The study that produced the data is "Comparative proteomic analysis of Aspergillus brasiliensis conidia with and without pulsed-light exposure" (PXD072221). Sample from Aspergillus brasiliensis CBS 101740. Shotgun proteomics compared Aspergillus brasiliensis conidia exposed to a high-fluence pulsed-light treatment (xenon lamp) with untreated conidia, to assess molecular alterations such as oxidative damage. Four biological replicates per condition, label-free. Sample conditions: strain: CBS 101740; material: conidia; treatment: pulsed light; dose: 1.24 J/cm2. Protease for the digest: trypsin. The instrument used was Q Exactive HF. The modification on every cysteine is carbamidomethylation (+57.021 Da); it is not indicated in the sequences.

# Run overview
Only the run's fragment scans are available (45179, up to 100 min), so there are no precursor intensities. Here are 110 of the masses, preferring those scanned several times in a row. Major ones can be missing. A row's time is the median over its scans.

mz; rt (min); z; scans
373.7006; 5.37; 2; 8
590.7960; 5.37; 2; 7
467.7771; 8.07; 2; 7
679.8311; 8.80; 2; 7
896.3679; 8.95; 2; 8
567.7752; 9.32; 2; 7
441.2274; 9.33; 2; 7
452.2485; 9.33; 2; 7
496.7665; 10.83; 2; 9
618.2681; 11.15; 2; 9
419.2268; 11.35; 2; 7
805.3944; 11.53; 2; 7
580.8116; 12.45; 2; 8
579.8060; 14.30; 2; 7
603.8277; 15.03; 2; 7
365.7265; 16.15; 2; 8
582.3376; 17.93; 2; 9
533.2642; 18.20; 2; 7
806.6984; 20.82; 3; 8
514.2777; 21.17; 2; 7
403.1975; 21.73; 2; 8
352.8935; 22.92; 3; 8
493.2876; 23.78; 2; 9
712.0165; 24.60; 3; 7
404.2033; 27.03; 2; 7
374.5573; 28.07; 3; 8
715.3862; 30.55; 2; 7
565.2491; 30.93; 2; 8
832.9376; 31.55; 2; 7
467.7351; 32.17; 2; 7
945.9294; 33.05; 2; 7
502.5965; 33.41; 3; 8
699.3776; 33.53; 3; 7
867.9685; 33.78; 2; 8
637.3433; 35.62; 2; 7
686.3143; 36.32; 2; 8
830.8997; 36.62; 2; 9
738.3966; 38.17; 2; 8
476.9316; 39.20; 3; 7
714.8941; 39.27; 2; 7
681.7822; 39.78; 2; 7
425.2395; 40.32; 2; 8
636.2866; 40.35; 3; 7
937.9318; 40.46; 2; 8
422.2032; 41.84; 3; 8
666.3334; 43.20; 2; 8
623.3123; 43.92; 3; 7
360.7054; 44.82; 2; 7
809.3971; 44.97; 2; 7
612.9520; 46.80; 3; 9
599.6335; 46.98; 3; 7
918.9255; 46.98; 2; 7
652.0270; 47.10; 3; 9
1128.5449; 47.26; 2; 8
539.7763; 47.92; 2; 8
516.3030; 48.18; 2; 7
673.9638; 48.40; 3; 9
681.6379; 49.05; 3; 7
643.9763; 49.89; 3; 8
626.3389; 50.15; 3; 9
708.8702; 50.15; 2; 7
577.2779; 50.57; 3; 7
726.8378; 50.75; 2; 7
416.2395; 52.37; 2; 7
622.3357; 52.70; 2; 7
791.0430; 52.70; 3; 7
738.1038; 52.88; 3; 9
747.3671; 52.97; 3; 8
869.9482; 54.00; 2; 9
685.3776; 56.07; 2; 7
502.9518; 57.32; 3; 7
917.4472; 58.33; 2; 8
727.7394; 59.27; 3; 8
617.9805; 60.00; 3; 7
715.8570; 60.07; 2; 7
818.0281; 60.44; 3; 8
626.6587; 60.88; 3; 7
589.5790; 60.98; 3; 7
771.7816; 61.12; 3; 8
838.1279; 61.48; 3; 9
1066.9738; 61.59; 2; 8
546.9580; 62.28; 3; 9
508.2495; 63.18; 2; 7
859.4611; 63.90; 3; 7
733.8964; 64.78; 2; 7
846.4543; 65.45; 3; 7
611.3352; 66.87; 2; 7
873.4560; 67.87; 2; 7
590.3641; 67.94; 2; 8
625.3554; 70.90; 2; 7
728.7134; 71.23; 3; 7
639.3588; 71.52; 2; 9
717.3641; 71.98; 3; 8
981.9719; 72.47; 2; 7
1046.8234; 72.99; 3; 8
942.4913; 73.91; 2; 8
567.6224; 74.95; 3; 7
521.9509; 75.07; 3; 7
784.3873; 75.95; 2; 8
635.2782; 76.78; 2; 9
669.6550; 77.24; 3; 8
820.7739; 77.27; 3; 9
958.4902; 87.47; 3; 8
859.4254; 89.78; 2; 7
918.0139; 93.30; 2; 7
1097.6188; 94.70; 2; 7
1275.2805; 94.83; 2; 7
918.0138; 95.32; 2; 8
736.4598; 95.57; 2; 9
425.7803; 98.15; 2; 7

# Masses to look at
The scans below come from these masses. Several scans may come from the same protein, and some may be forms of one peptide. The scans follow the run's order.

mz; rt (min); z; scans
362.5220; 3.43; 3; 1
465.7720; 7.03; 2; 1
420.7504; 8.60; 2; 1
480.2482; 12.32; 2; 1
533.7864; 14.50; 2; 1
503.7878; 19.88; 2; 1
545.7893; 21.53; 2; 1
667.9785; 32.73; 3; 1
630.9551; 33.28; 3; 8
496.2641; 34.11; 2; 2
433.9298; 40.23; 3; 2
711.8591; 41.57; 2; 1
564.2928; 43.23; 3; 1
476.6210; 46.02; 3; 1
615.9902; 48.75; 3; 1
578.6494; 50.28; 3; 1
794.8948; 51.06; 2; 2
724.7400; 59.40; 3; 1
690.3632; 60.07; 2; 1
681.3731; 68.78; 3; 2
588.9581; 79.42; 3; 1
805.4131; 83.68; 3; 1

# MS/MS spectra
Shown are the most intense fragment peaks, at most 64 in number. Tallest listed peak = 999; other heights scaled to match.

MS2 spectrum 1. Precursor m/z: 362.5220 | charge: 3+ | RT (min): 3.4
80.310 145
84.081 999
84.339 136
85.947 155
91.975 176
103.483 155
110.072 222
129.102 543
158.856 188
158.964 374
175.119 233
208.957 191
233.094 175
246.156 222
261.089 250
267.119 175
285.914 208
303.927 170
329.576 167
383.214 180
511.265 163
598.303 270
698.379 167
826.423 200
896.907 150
Marked peaks:
  175.119 y1+
  246.156 y2+
  383.214 y3+
  511.265 y4+
  598.303 y5+
  826.423 y7+
  84.081 K-NH3 immonium
  110.072 H immonium
Hits:
1. KMEVSQHAR, 99%
Source protein: Ribosomal protein L37ae (ASPBRDRAFT_200346, A0A1L9U682)

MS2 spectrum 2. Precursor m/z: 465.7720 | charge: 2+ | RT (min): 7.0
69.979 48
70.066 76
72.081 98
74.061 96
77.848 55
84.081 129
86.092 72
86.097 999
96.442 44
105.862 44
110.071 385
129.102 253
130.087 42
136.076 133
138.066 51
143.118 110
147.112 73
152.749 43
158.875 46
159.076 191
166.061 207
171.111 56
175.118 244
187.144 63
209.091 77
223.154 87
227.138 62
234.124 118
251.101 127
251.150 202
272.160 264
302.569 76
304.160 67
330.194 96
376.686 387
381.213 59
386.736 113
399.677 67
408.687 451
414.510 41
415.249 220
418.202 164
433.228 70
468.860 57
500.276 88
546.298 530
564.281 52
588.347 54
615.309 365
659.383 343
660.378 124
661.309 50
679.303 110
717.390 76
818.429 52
Marked peaks:
  175.118 y1+
  304.160 y2+
  418.202 y3+
  546.298 y4+
  659.383 y5+
  330.194 y5++
  386.736 y6++
  415.249 y7++
  159.076 b2+
  272.160 b3+
  74.061 a1+
  143.118 int GL-CO
  171.111 int GL
  84.081 K-NH3 immonium
  86.097 L/I immonium
Hits:
1. TGLIKNER, 99%
Source protein: Protein-L-isoaspartate O-methyltransferase (ASPBRDRAFT_51146, A0A1L9V372)

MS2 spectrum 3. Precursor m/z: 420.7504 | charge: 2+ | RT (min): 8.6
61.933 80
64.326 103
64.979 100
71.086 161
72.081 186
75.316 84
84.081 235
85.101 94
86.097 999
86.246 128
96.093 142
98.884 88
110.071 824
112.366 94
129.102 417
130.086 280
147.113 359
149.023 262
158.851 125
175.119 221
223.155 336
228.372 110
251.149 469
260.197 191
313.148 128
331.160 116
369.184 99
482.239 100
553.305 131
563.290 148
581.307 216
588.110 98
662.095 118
Marked peaks:
  147.113 y1+
  260.197 y2+
  251.149 b2+
  482.239 b5+
  581.307 b6+
  129.102 y1-H2O+
  130.086 y1-NH3+
  563.290 b6-H2O+
  223.155 a2+
  331.160 int SGSV
  72.081 V immonium
  84.081 K-NH3 immonium
  86.097 L/I immonium
  110.071 H immonium
Hits:
1. HLSGSVIK, 70%
2. another sequence or form, 30%
Source protein: K Homology domain-containing protein (ASPBRDRAFT_142001, A0A1L9V1K4), if the peptide is right

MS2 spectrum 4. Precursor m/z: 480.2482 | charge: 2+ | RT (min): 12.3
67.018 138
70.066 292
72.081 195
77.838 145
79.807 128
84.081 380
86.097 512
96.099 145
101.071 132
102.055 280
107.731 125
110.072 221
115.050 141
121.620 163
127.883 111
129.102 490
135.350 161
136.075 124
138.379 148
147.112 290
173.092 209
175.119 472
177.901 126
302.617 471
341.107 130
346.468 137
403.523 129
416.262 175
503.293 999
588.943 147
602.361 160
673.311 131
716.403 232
Marked peaks:
  175.119 y1+
  416.262 y3+
  503.293 y4+
  602.361 y5+
  716.403 y6+
  115.050 b2+
  341.107 b4-NH3+
  72.081 V immonium
  86.097 L/I immonium
  101.071 Q immonium
  102.055 E immonium
Hits:
1. GGENVSQIR, 99%
Source protein: K Homology domain-containing protein (ASPBRDRAFT_142001, A0A1L9V1K4)

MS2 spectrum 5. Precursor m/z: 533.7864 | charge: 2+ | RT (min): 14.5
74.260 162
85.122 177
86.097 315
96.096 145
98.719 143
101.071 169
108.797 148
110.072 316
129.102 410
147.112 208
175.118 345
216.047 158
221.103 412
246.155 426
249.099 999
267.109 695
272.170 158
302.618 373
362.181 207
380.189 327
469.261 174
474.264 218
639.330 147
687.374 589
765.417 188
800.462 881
Marked peaks:
  175.118 y1+
  246.155 y2+
  474.264 y4+
  687.374 y6+
  800.462 y7+
  469.261 y8++
  267.109 b2+
  380.189 b3+
  249.099 b2-H2O+
  362.181 b3-H2O+
  86.097 L/I immonium
  110.072 H immonium
Hits:
1. EHLNVVEAR, 99%
Source protein: D-xylose 1-dehydrogenase (NADP(+), D-xylono-1,5-lactone-forming) (ASPBRDRAFT_31884, A0A1L9UEB3)

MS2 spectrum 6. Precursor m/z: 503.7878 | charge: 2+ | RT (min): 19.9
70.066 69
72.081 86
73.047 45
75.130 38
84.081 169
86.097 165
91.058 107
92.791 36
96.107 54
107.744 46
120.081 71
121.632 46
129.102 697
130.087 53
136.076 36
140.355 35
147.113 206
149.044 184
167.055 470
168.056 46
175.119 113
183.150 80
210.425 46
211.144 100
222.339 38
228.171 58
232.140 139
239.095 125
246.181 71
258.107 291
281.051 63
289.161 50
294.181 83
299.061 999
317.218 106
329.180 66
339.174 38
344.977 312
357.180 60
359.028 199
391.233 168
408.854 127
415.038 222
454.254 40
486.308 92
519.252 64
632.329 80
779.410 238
Marked peaks:
  175.119 y1+
  232.140 y2+
  519.252 y5+
  779.410 y7+
  454.254 y8++
  228.171 b2+
  211.144 b2-NH3+
  72.081 V immonium
  84.081 K-NH3 immonium
  86.097 L/I immonium
  120.081 F immonium
Hits:
1. VKFITADGR, 90%
Source protein: Protein-L-isoaspartate O-methyltransferase (ASPBRDRAFT_51146, A0A1L9V372)

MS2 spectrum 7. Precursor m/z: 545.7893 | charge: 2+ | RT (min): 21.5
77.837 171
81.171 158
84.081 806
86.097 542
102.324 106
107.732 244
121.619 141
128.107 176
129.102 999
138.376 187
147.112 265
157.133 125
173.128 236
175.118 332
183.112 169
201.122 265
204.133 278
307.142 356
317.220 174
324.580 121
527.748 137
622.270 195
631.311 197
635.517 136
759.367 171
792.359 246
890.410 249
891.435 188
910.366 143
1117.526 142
Marked peaks:
  147.112 y1+
  307.142 y2+
  622.270 y4+
  792.359 y6+
  891.435 y7+
  129.102 y1-H2O+
  183.112 b2-NH3+
  84.081 K-NH3 immonium
  86.097 L/I immonium
Hits:
1. KAVGIWECK, 99%
Source protein: Ribosomal protein L37ae (ASPBRDRAFT_200346, A0A1L9U682)

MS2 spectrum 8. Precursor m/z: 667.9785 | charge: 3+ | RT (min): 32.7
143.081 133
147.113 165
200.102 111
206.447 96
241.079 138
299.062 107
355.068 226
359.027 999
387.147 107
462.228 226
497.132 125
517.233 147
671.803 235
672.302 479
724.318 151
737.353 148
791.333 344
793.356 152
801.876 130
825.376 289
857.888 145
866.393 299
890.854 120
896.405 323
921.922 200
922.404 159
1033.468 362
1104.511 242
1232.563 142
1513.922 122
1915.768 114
Marked peaks:
  462.228 y4+
  724.318 y6+
  825.376 y7+
  896.405 y8+
  1033.468 y9+
  517.233 y9++
  1104.511 y10+
  1232.563 y11+
  737.353 y13++
  801.876 y14++
  866.393 y15++
  143.081 b2+
  671.803 y12-H2O++
  672.302 y12-NH3++
  793.356 y14-NH3++
  857.888 y15-NH3++
  921.922 y16-NH3++
  200.102 int AQ
  387.147 int QEE
Hits:
1. AAQEEIQQAHATFDESAR, 99%
Source protein: MICOS complex subunit MIC60 (ASPBRDRAFT_75860, A0A1L9UHW4)

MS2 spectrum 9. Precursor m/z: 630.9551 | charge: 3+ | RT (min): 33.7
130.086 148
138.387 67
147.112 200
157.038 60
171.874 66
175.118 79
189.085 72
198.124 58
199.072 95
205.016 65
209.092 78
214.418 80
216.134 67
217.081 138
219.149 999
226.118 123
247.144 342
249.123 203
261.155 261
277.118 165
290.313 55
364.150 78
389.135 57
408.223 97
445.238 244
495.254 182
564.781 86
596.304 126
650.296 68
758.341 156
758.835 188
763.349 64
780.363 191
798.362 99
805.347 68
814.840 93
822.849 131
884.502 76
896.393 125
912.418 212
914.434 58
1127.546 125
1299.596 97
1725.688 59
Marked peaks: none made
Hits: no peptide assigned

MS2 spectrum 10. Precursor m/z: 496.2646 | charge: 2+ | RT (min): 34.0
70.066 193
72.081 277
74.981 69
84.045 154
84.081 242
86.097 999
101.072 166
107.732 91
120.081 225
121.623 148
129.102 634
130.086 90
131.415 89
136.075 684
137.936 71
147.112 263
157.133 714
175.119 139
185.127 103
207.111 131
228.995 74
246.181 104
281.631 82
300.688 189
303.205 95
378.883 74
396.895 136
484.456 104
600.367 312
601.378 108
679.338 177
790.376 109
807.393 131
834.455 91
Marked peaks: none made
Hits: not identified

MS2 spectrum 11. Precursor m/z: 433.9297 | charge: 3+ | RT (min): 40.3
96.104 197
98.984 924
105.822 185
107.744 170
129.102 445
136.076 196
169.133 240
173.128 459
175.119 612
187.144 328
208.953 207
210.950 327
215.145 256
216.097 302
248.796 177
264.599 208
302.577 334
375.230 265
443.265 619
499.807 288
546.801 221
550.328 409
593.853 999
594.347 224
Marked peaks:
  175.119 y1+
  443.265 y8++
  499.807 y9++
  550.328 y10++
  593.853 y11++
  173.128 a2+
Hits:
1. ISTIAGEIALRR, 90%
Source protein: homoisocitrate dehydrogenase (ASPBRDRAFT_32760, A0A1L9UBG7)

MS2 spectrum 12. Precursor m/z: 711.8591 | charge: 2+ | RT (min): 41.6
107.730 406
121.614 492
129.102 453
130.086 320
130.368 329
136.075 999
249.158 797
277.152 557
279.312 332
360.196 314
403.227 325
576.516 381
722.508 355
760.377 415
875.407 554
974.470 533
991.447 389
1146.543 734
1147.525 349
Marked peaks:
  760.377 y7+
  875.407 y8+
  974.470 y9+
  277.152 b2+
  129.102 y1-H2O+
  130.086 y1-NH3+
  249.158 a2+
  136.075 Y immonium
Hits:
1. IYTAVDANLDEAK, 90%
Source protein: homoisocitrate dehydrogenase (ASPBRDRAFT_32760, A0A1L9UBG7)

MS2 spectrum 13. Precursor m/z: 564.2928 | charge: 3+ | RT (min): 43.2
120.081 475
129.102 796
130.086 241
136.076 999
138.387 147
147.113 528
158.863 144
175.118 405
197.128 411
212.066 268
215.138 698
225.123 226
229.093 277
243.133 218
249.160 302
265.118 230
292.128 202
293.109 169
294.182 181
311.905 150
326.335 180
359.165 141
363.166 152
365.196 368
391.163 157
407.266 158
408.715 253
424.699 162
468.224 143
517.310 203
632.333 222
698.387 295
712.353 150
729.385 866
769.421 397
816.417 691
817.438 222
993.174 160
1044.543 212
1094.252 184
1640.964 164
Marked peaks:
  175.118 y1+
  517.310 y4+
  632.333 y5+
  729.385 y6+
  365.196 y6++
  816.417 y7+
  408.715 y7++
  243.133 b2+
  712.353 y6-NH3+
  225.123 b2-H2O+
  215.138 a2+
  265.118 int YE-CO
  293.109 int YE
  136.076 Y immonium
Hits:
1. EIIYENLSPDDVKR, 90%
Source protein: N-acetyltransferase domain-containing protein (ASPBRDRAFT_130155, A0A1L9UEC6)

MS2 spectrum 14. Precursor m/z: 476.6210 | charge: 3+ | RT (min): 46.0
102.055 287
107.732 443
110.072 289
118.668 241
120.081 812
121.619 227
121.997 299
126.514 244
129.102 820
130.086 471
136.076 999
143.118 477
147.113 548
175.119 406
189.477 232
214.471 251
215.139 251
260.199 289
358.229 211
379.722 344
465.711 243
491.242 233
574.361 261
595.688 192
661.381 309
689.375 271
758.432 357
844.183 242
Marked peaks:
  147.113 y1+
  260.199 y2+
  574.361 y5+
  661.381 y6+
  758.432 y7+
  379.722 y7++
  129.102 y1-H2O+
  130.086 y1-NH3+
  102.055 E immonium
Hits:
1. KVLESLPSSLNLK, 90%
Source protein: homoisocitrate dehydrogenase (ASPBRDRAFT_32760, A0A1L9UBG7)

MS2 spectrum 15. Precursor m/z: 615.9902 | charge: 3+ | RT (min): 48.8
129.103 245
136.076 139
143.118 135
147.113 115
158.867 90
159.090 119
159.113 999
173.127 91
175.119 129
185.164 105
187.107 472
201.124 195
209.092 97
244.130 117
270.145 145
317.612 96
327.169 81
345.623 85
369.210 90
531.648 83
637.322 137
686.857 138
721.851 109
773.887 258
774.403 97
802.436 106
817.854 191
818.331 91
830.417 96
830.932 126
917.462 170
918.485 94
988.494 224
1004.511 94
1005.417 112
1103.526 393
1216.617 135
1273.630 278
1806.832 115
Marked peaks:
  147.113 y1+
  802.436 y6+
  917.462 y7+
  988.494 y8+
  1103.526 y9+
  1216.617 y10+
  1273.630 y11+
  637.322 y11++
  686.857 y12++
  773.887 y14++
  830.417 y15++
  187.107 b2+
  129.103 y1-H2O+
  721.851 y13-NH3++
  369.210 b4-H2O+
  159.113 a2+
  173.127 int LS-CO
  201.124 int LS
  244.130 int SVG
Hits:
1. SVLSSVGIDADEERLQK, 99%
Source protein: 60S acidic ribosomal protein P2 (ASPBRDRAFT_43225, A0A1L9UJI5)

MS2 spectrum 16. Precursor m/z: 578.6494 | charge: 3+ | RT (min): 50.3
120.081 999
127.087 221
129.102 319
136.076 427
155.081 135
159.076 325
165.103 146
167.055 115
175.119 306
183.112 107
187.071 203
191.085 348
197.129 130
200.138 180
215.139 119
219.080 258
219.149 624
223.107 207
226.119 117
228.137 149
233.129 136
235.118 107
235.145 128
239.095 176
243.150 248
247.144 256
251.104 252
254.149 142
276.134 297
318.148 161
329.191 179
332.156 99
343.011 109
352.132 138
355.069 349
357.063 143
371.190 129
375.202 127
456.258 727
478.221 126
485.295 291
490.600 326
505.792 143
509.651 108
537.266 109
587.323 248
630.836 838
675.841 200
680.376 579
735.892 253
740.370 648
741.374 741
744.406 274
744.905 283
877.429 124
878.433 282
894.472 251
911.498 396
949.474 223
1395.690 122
Marked peaks:
  175.119 y1+
  329.191 y3+
  165.103 y3++
  485.295 y4+
  243.150 y4++
  911.498 y8+
  456.258 y8++
  505.792 y9++
  587.323 y10++
  630.836 y11++
  680.376 y12++
  744.406 y13++
  247.144 b2+
  375.202 b3+
  894.472 y8-NH3+
  735.892 y13-NH3++
  219.149 a2+
  127.087 int PG-CO
  155.081 int PG
  197.129 int VP
  200.138 int QV-CO
  215.139 int LT
  223.107 int SY-CO
  228.137 int QV
  251.104 int SY
  276.134 int FQ
  120.081 F immonium
  136.076 Y immonium
  744.905 y13++ isotope
Hits:
1. VFQVSYVPLTDRPGR, 99%
Source protein: Protein-L-isoaspartate O-methyltransferase (ASPBRDRAFT_51146, A0A1L9V372)

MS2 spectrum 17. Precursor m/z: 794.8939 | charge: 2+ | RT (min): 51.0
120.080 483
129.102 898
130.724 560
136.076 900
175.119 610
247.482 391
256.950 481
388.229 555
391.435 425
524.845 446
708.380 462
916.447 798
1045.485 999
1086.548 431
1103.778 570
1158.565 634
Marked peaks:
  175.119 y1+
  388.229 y4+
  916.447 y9+
  1045.485 y10+
  1158.565 y11+
  1086.548 b10+
Hits:
1. TESLLEEGNLDAAAR, 90%
Source protein: MICOS complex subunit MIC60 (ASPBRDRAFT_75860, A0A1L9UHW4)

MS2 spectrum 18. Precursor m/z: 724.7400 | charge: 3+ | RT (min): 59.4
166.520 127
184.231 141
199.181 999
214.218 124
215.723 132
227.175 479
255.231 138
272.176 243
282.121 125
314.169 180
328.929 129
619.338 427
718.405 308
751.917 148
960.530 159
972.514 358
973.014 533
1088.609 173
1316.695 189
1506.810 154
Marked peaks:
  619.338 y6+
  718.405 y7+
  960.530 y9+
  1316.695 y12+
  972.514 y18++
  227.175 b2+
  199.181 a2+
  314.169 int IAE
  973.014 y18++ isotope
Hits:
1. LIAELEGKDIQELVAEGSKK selected as M+2, 90%
Source protein: 60S acidic ribosomal protein P2 (ASPBRDRAFT_43225, A0A1L9UJI5)

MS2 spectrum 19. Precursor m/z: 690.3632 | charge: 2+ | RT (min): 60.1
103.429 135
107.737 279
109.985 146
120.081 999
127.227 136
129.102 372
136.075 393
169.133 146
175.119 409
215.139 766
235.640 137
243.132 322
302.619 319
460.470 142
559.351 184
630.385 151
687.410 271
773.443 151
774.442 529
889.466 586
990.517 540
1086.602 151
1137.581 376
Marked peaks:
  175.119 y1+
  559.351 y5+
  630.385 y6+
  687.410 y7+
  774.442 y8+
  889.466 y9+
  990.517 y10+
  1137.581 y11+
  243.132 b2+
  215.139 a2+
  120.081 F immonium
Hits:
1. ELFTDSGAGTLIR, 99%
Source protein: N-acetyltransferase domain-containing protein (ASPBRDRAFT_130155, A0A1L9UEC6)

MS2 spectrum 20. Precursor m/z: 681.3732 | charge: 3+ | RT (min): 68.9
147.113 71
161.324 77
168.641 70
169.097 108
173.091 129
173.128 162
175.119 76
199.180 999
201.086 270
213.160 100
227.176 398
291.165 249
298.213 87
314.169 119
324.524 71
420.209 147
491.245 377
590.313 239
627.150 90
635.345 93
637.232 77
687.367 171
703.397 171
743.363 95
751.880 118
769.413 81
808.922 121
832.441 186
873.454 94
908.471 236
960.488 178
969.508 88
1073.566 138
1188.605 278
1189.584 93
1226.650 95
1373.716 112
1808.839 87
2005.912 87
Marked peaks:
  147.113 y1+
  291.165 y3+
  420.209 y4+
  491.245 y5+
  590.313 y6+
  703.397 y7+
  832.441 y8+
  960.488 y9+
  1073.566 y10+
  1188.605 y11+
  1373.716 y13+
  687.367 y13++
  751.880 y14++
  908.471 y17++
  227.176 b2+
  298.213 b3+
  969.508 b9+
  743.363 y14-NH3++
  199.180 a2+
  173.091 int AE-CO
  201.086 int AE
  213.160 int LV
  314.169 int IAE
Hits:
1. LIAELEGKDIQELVAEGSK, 99%
Source protein: 60S acidic ribosomal protein P2 (ASPBRDRAFT_43225, A0A1L9UJI5)

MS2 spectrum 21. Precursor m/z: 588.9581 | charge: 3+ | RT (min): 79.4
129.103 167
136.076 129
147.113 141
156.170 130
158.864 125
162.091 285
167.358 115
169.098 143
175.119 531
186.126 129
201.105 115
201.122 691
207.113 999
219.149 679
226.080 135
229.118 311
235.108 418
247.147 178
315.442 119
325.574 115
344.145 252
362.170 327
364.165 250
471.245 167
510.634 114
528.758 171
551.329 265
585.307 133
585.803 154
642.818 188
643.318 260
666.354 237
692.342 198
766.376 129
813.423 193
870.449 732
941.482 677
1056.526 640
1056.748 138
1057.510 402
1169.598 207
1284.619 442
Marked peaks:
  175.119 y1+
  551.329 y4+
  666.354 y5+
  813.423 y6+
  870.449 y7+
  941.482 y8+
  471.245 y8++
  1056.526 y9+
  528.758 y9++
  1169.598 y10+
  585.307 y10++
  1284.619 y11+
  642.818 y11++
  692.342 y12++
  235.108 b2+
  364.165 b3-H2O+
  207.113 a2+
  201.122 int DL-CO
  229.118 int DL
  344.145 int DLD
  362.170 int FVD
  585.803 y10++ isotope
  643.318 y11++ isotope
Hits:
1. FSFVDLDAGFDTFKR, 99%
Source protein: homoisocitrate dehydrogenase (ASPBRDRAFT_32760, A0A1L9UBG7)

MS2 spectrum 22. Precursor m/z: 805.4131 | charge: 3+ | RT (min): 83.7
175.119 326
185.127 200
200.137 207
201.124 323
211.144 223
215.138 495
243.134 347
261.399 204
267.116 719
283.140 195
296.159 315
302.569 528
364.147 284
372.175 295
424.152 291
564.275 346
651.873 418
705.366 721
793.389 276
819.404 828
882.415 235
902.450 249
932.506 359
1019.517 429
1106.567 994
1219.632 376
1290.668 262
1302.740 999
Marked peaks:
  175.119 y1+
  705.366 y6+
  819.404 y7+
  932.506 y8+
  1019.517 y9+
  1106.567 y10+
  1219.632 y11+
  1290.668 y12+
  243.134 b2+
  296.159 b3-H2O+
  215.138 a2+
  185.127 int LA
  201.124 int IS
  283.140 int NPA
Hits:
1. ELAAEDPVVEAAISSINPAAYQR, 90%
Source protein: MICOS complex subunit MIC60 (ASPBRDRAFT_75860, A0A1L9UHW4)

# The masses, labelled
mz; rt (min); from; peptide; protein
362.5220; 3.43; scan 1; KMEVSQHAR; Ribosomal protein L37ae (A0A1L9U682)
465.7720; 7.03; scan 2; TGLIKNER; Protein-L-isoaspartate O-methyltransferase (A0A1L9V372)
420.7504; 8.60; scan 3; HLSGSVIK (uncertain); K Homology domain-containing protein (A0A1L9V1K4), if the peptide is right
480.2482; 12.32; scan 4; GGENVSQIR; K Homology domain-containing protein (A0A1L9V1K4)
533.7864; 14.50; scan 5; EHLNVVEAR; D-xylose 1-dehydrogenase (NADP(+), D-xylono-1,5-lactone-forming) (A0A1L9UEB3)
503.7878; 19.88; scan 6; VKFITADGR; Protein-L-isoaspartate O-methyltransferase (A0A1L9V372)
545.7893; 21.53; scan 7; KAVGIWECK; Ribosomal protein L37ae (A0A1L9U682)
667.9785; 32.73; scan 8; AAQEEIQQAHATFDESAR; MICOS complex subunit MIC60 (A0A1L9UHW4)
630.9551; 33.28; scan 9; unassigned; -
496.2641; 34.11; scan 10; unassigned; -
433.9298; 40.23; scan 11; ISTIAGEIALRR; homoisocitrate dehydrogenase (A0A1L9UBG7)
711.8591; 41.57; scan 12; IYTAVDANLDEAK; homoisocitrate dehydrogenase (A0A1L9UBG7)
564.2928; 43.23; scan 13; EIIYENLSPDDVKR; N-acetyltransferase domain-containing protein (A0A1L9UEC6)
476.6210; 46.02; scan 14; KVLESLPSSLNLK; homoisocitrate dehydrogenase (A0A1L9UBG7)
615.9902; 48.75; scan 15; SVLSSVGIDADEERLQK; 60S acidic ribosomal protein P2 (A0A1L9UJI5)
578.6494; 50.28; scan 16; VFQVSYVPLTDRPGR; Protein-L-isoaspartate O-methyltransferase (A0A1L9V372)
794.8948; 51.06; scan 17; TESLLEEGNLDAAAR; MICOS complex subunit MIC60 (A0A1L9UHW4)
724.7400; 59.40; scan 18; LIAELEGKDIQELVAEGSKK selected as M+2; 60S acidic ribosomal protein P2 (A0A1L9UJI5)
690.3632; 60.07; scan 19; ELFTDSGAGTLIR; N-acetyltransferase domain-containing protein (A0A1L9UEC6)
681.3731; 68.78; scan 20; LIAELEGKDIQELVAEGSK; 60S acidic ribosomal protein P2 (A0A1L9UJI5)
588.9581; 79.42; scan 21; FSFVDLDAGFDTFKR; homoisocitrate dehydrogenase (A0A1L9UBG7)
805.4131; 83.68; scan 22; ELAAEDPVVEAAISSINPAAYQR; MICOS complex subunit MIC60 (A0A1L9UHW4)

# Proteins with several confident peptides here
- Scans 1 and 7: 2 peptides of Ribosomal protein L37ae (ASPBRDRAFT_200346, A0A1L9U682). These scans cover residues 28-36 and 50-58 of its 92 residues.
- Scans 2, 6 and 16: 3 peptides of Protein-L-isoaspartate O-methyltransferase (ASPBRDRAFT_51146, A0A1L9V372). These scans cover residues 42-49, 167-175 and 247-261 of its 261 residues.
- Scans 8, 17 and 22: 3 peptides of MICOS complex subunit MIC60 (ASPBRDRAFT_75860, A0A1L9UHW4). These scans cover residues 330-347, 491-513 and 576-590 of its 1825 residues.
- Scans 11, 12, 14 and 21: 4 peptides of homoisocitrate dehydrogenase (ASPBRDRAFT_32760, A0A1L9UBG7). These scans cover residues 28-55, 164-175 and 326-338 of its 361 residues.
- Scans 13 and 19: 2 peptides of N-acetyltransferase domain-containing protein (ASPBRDRAFT_130155, A0A1L9UEC6). These scans cover residues 339-351 and 640-653 of its 908 residues.
- Scans 15, 18 and 20: 3 peptides of 60S acidic ribosomal protein P2 (ASPBRDRAFT_43225, A0A1L9UJI5). These scans cover residues 25-61 of its 109 residues.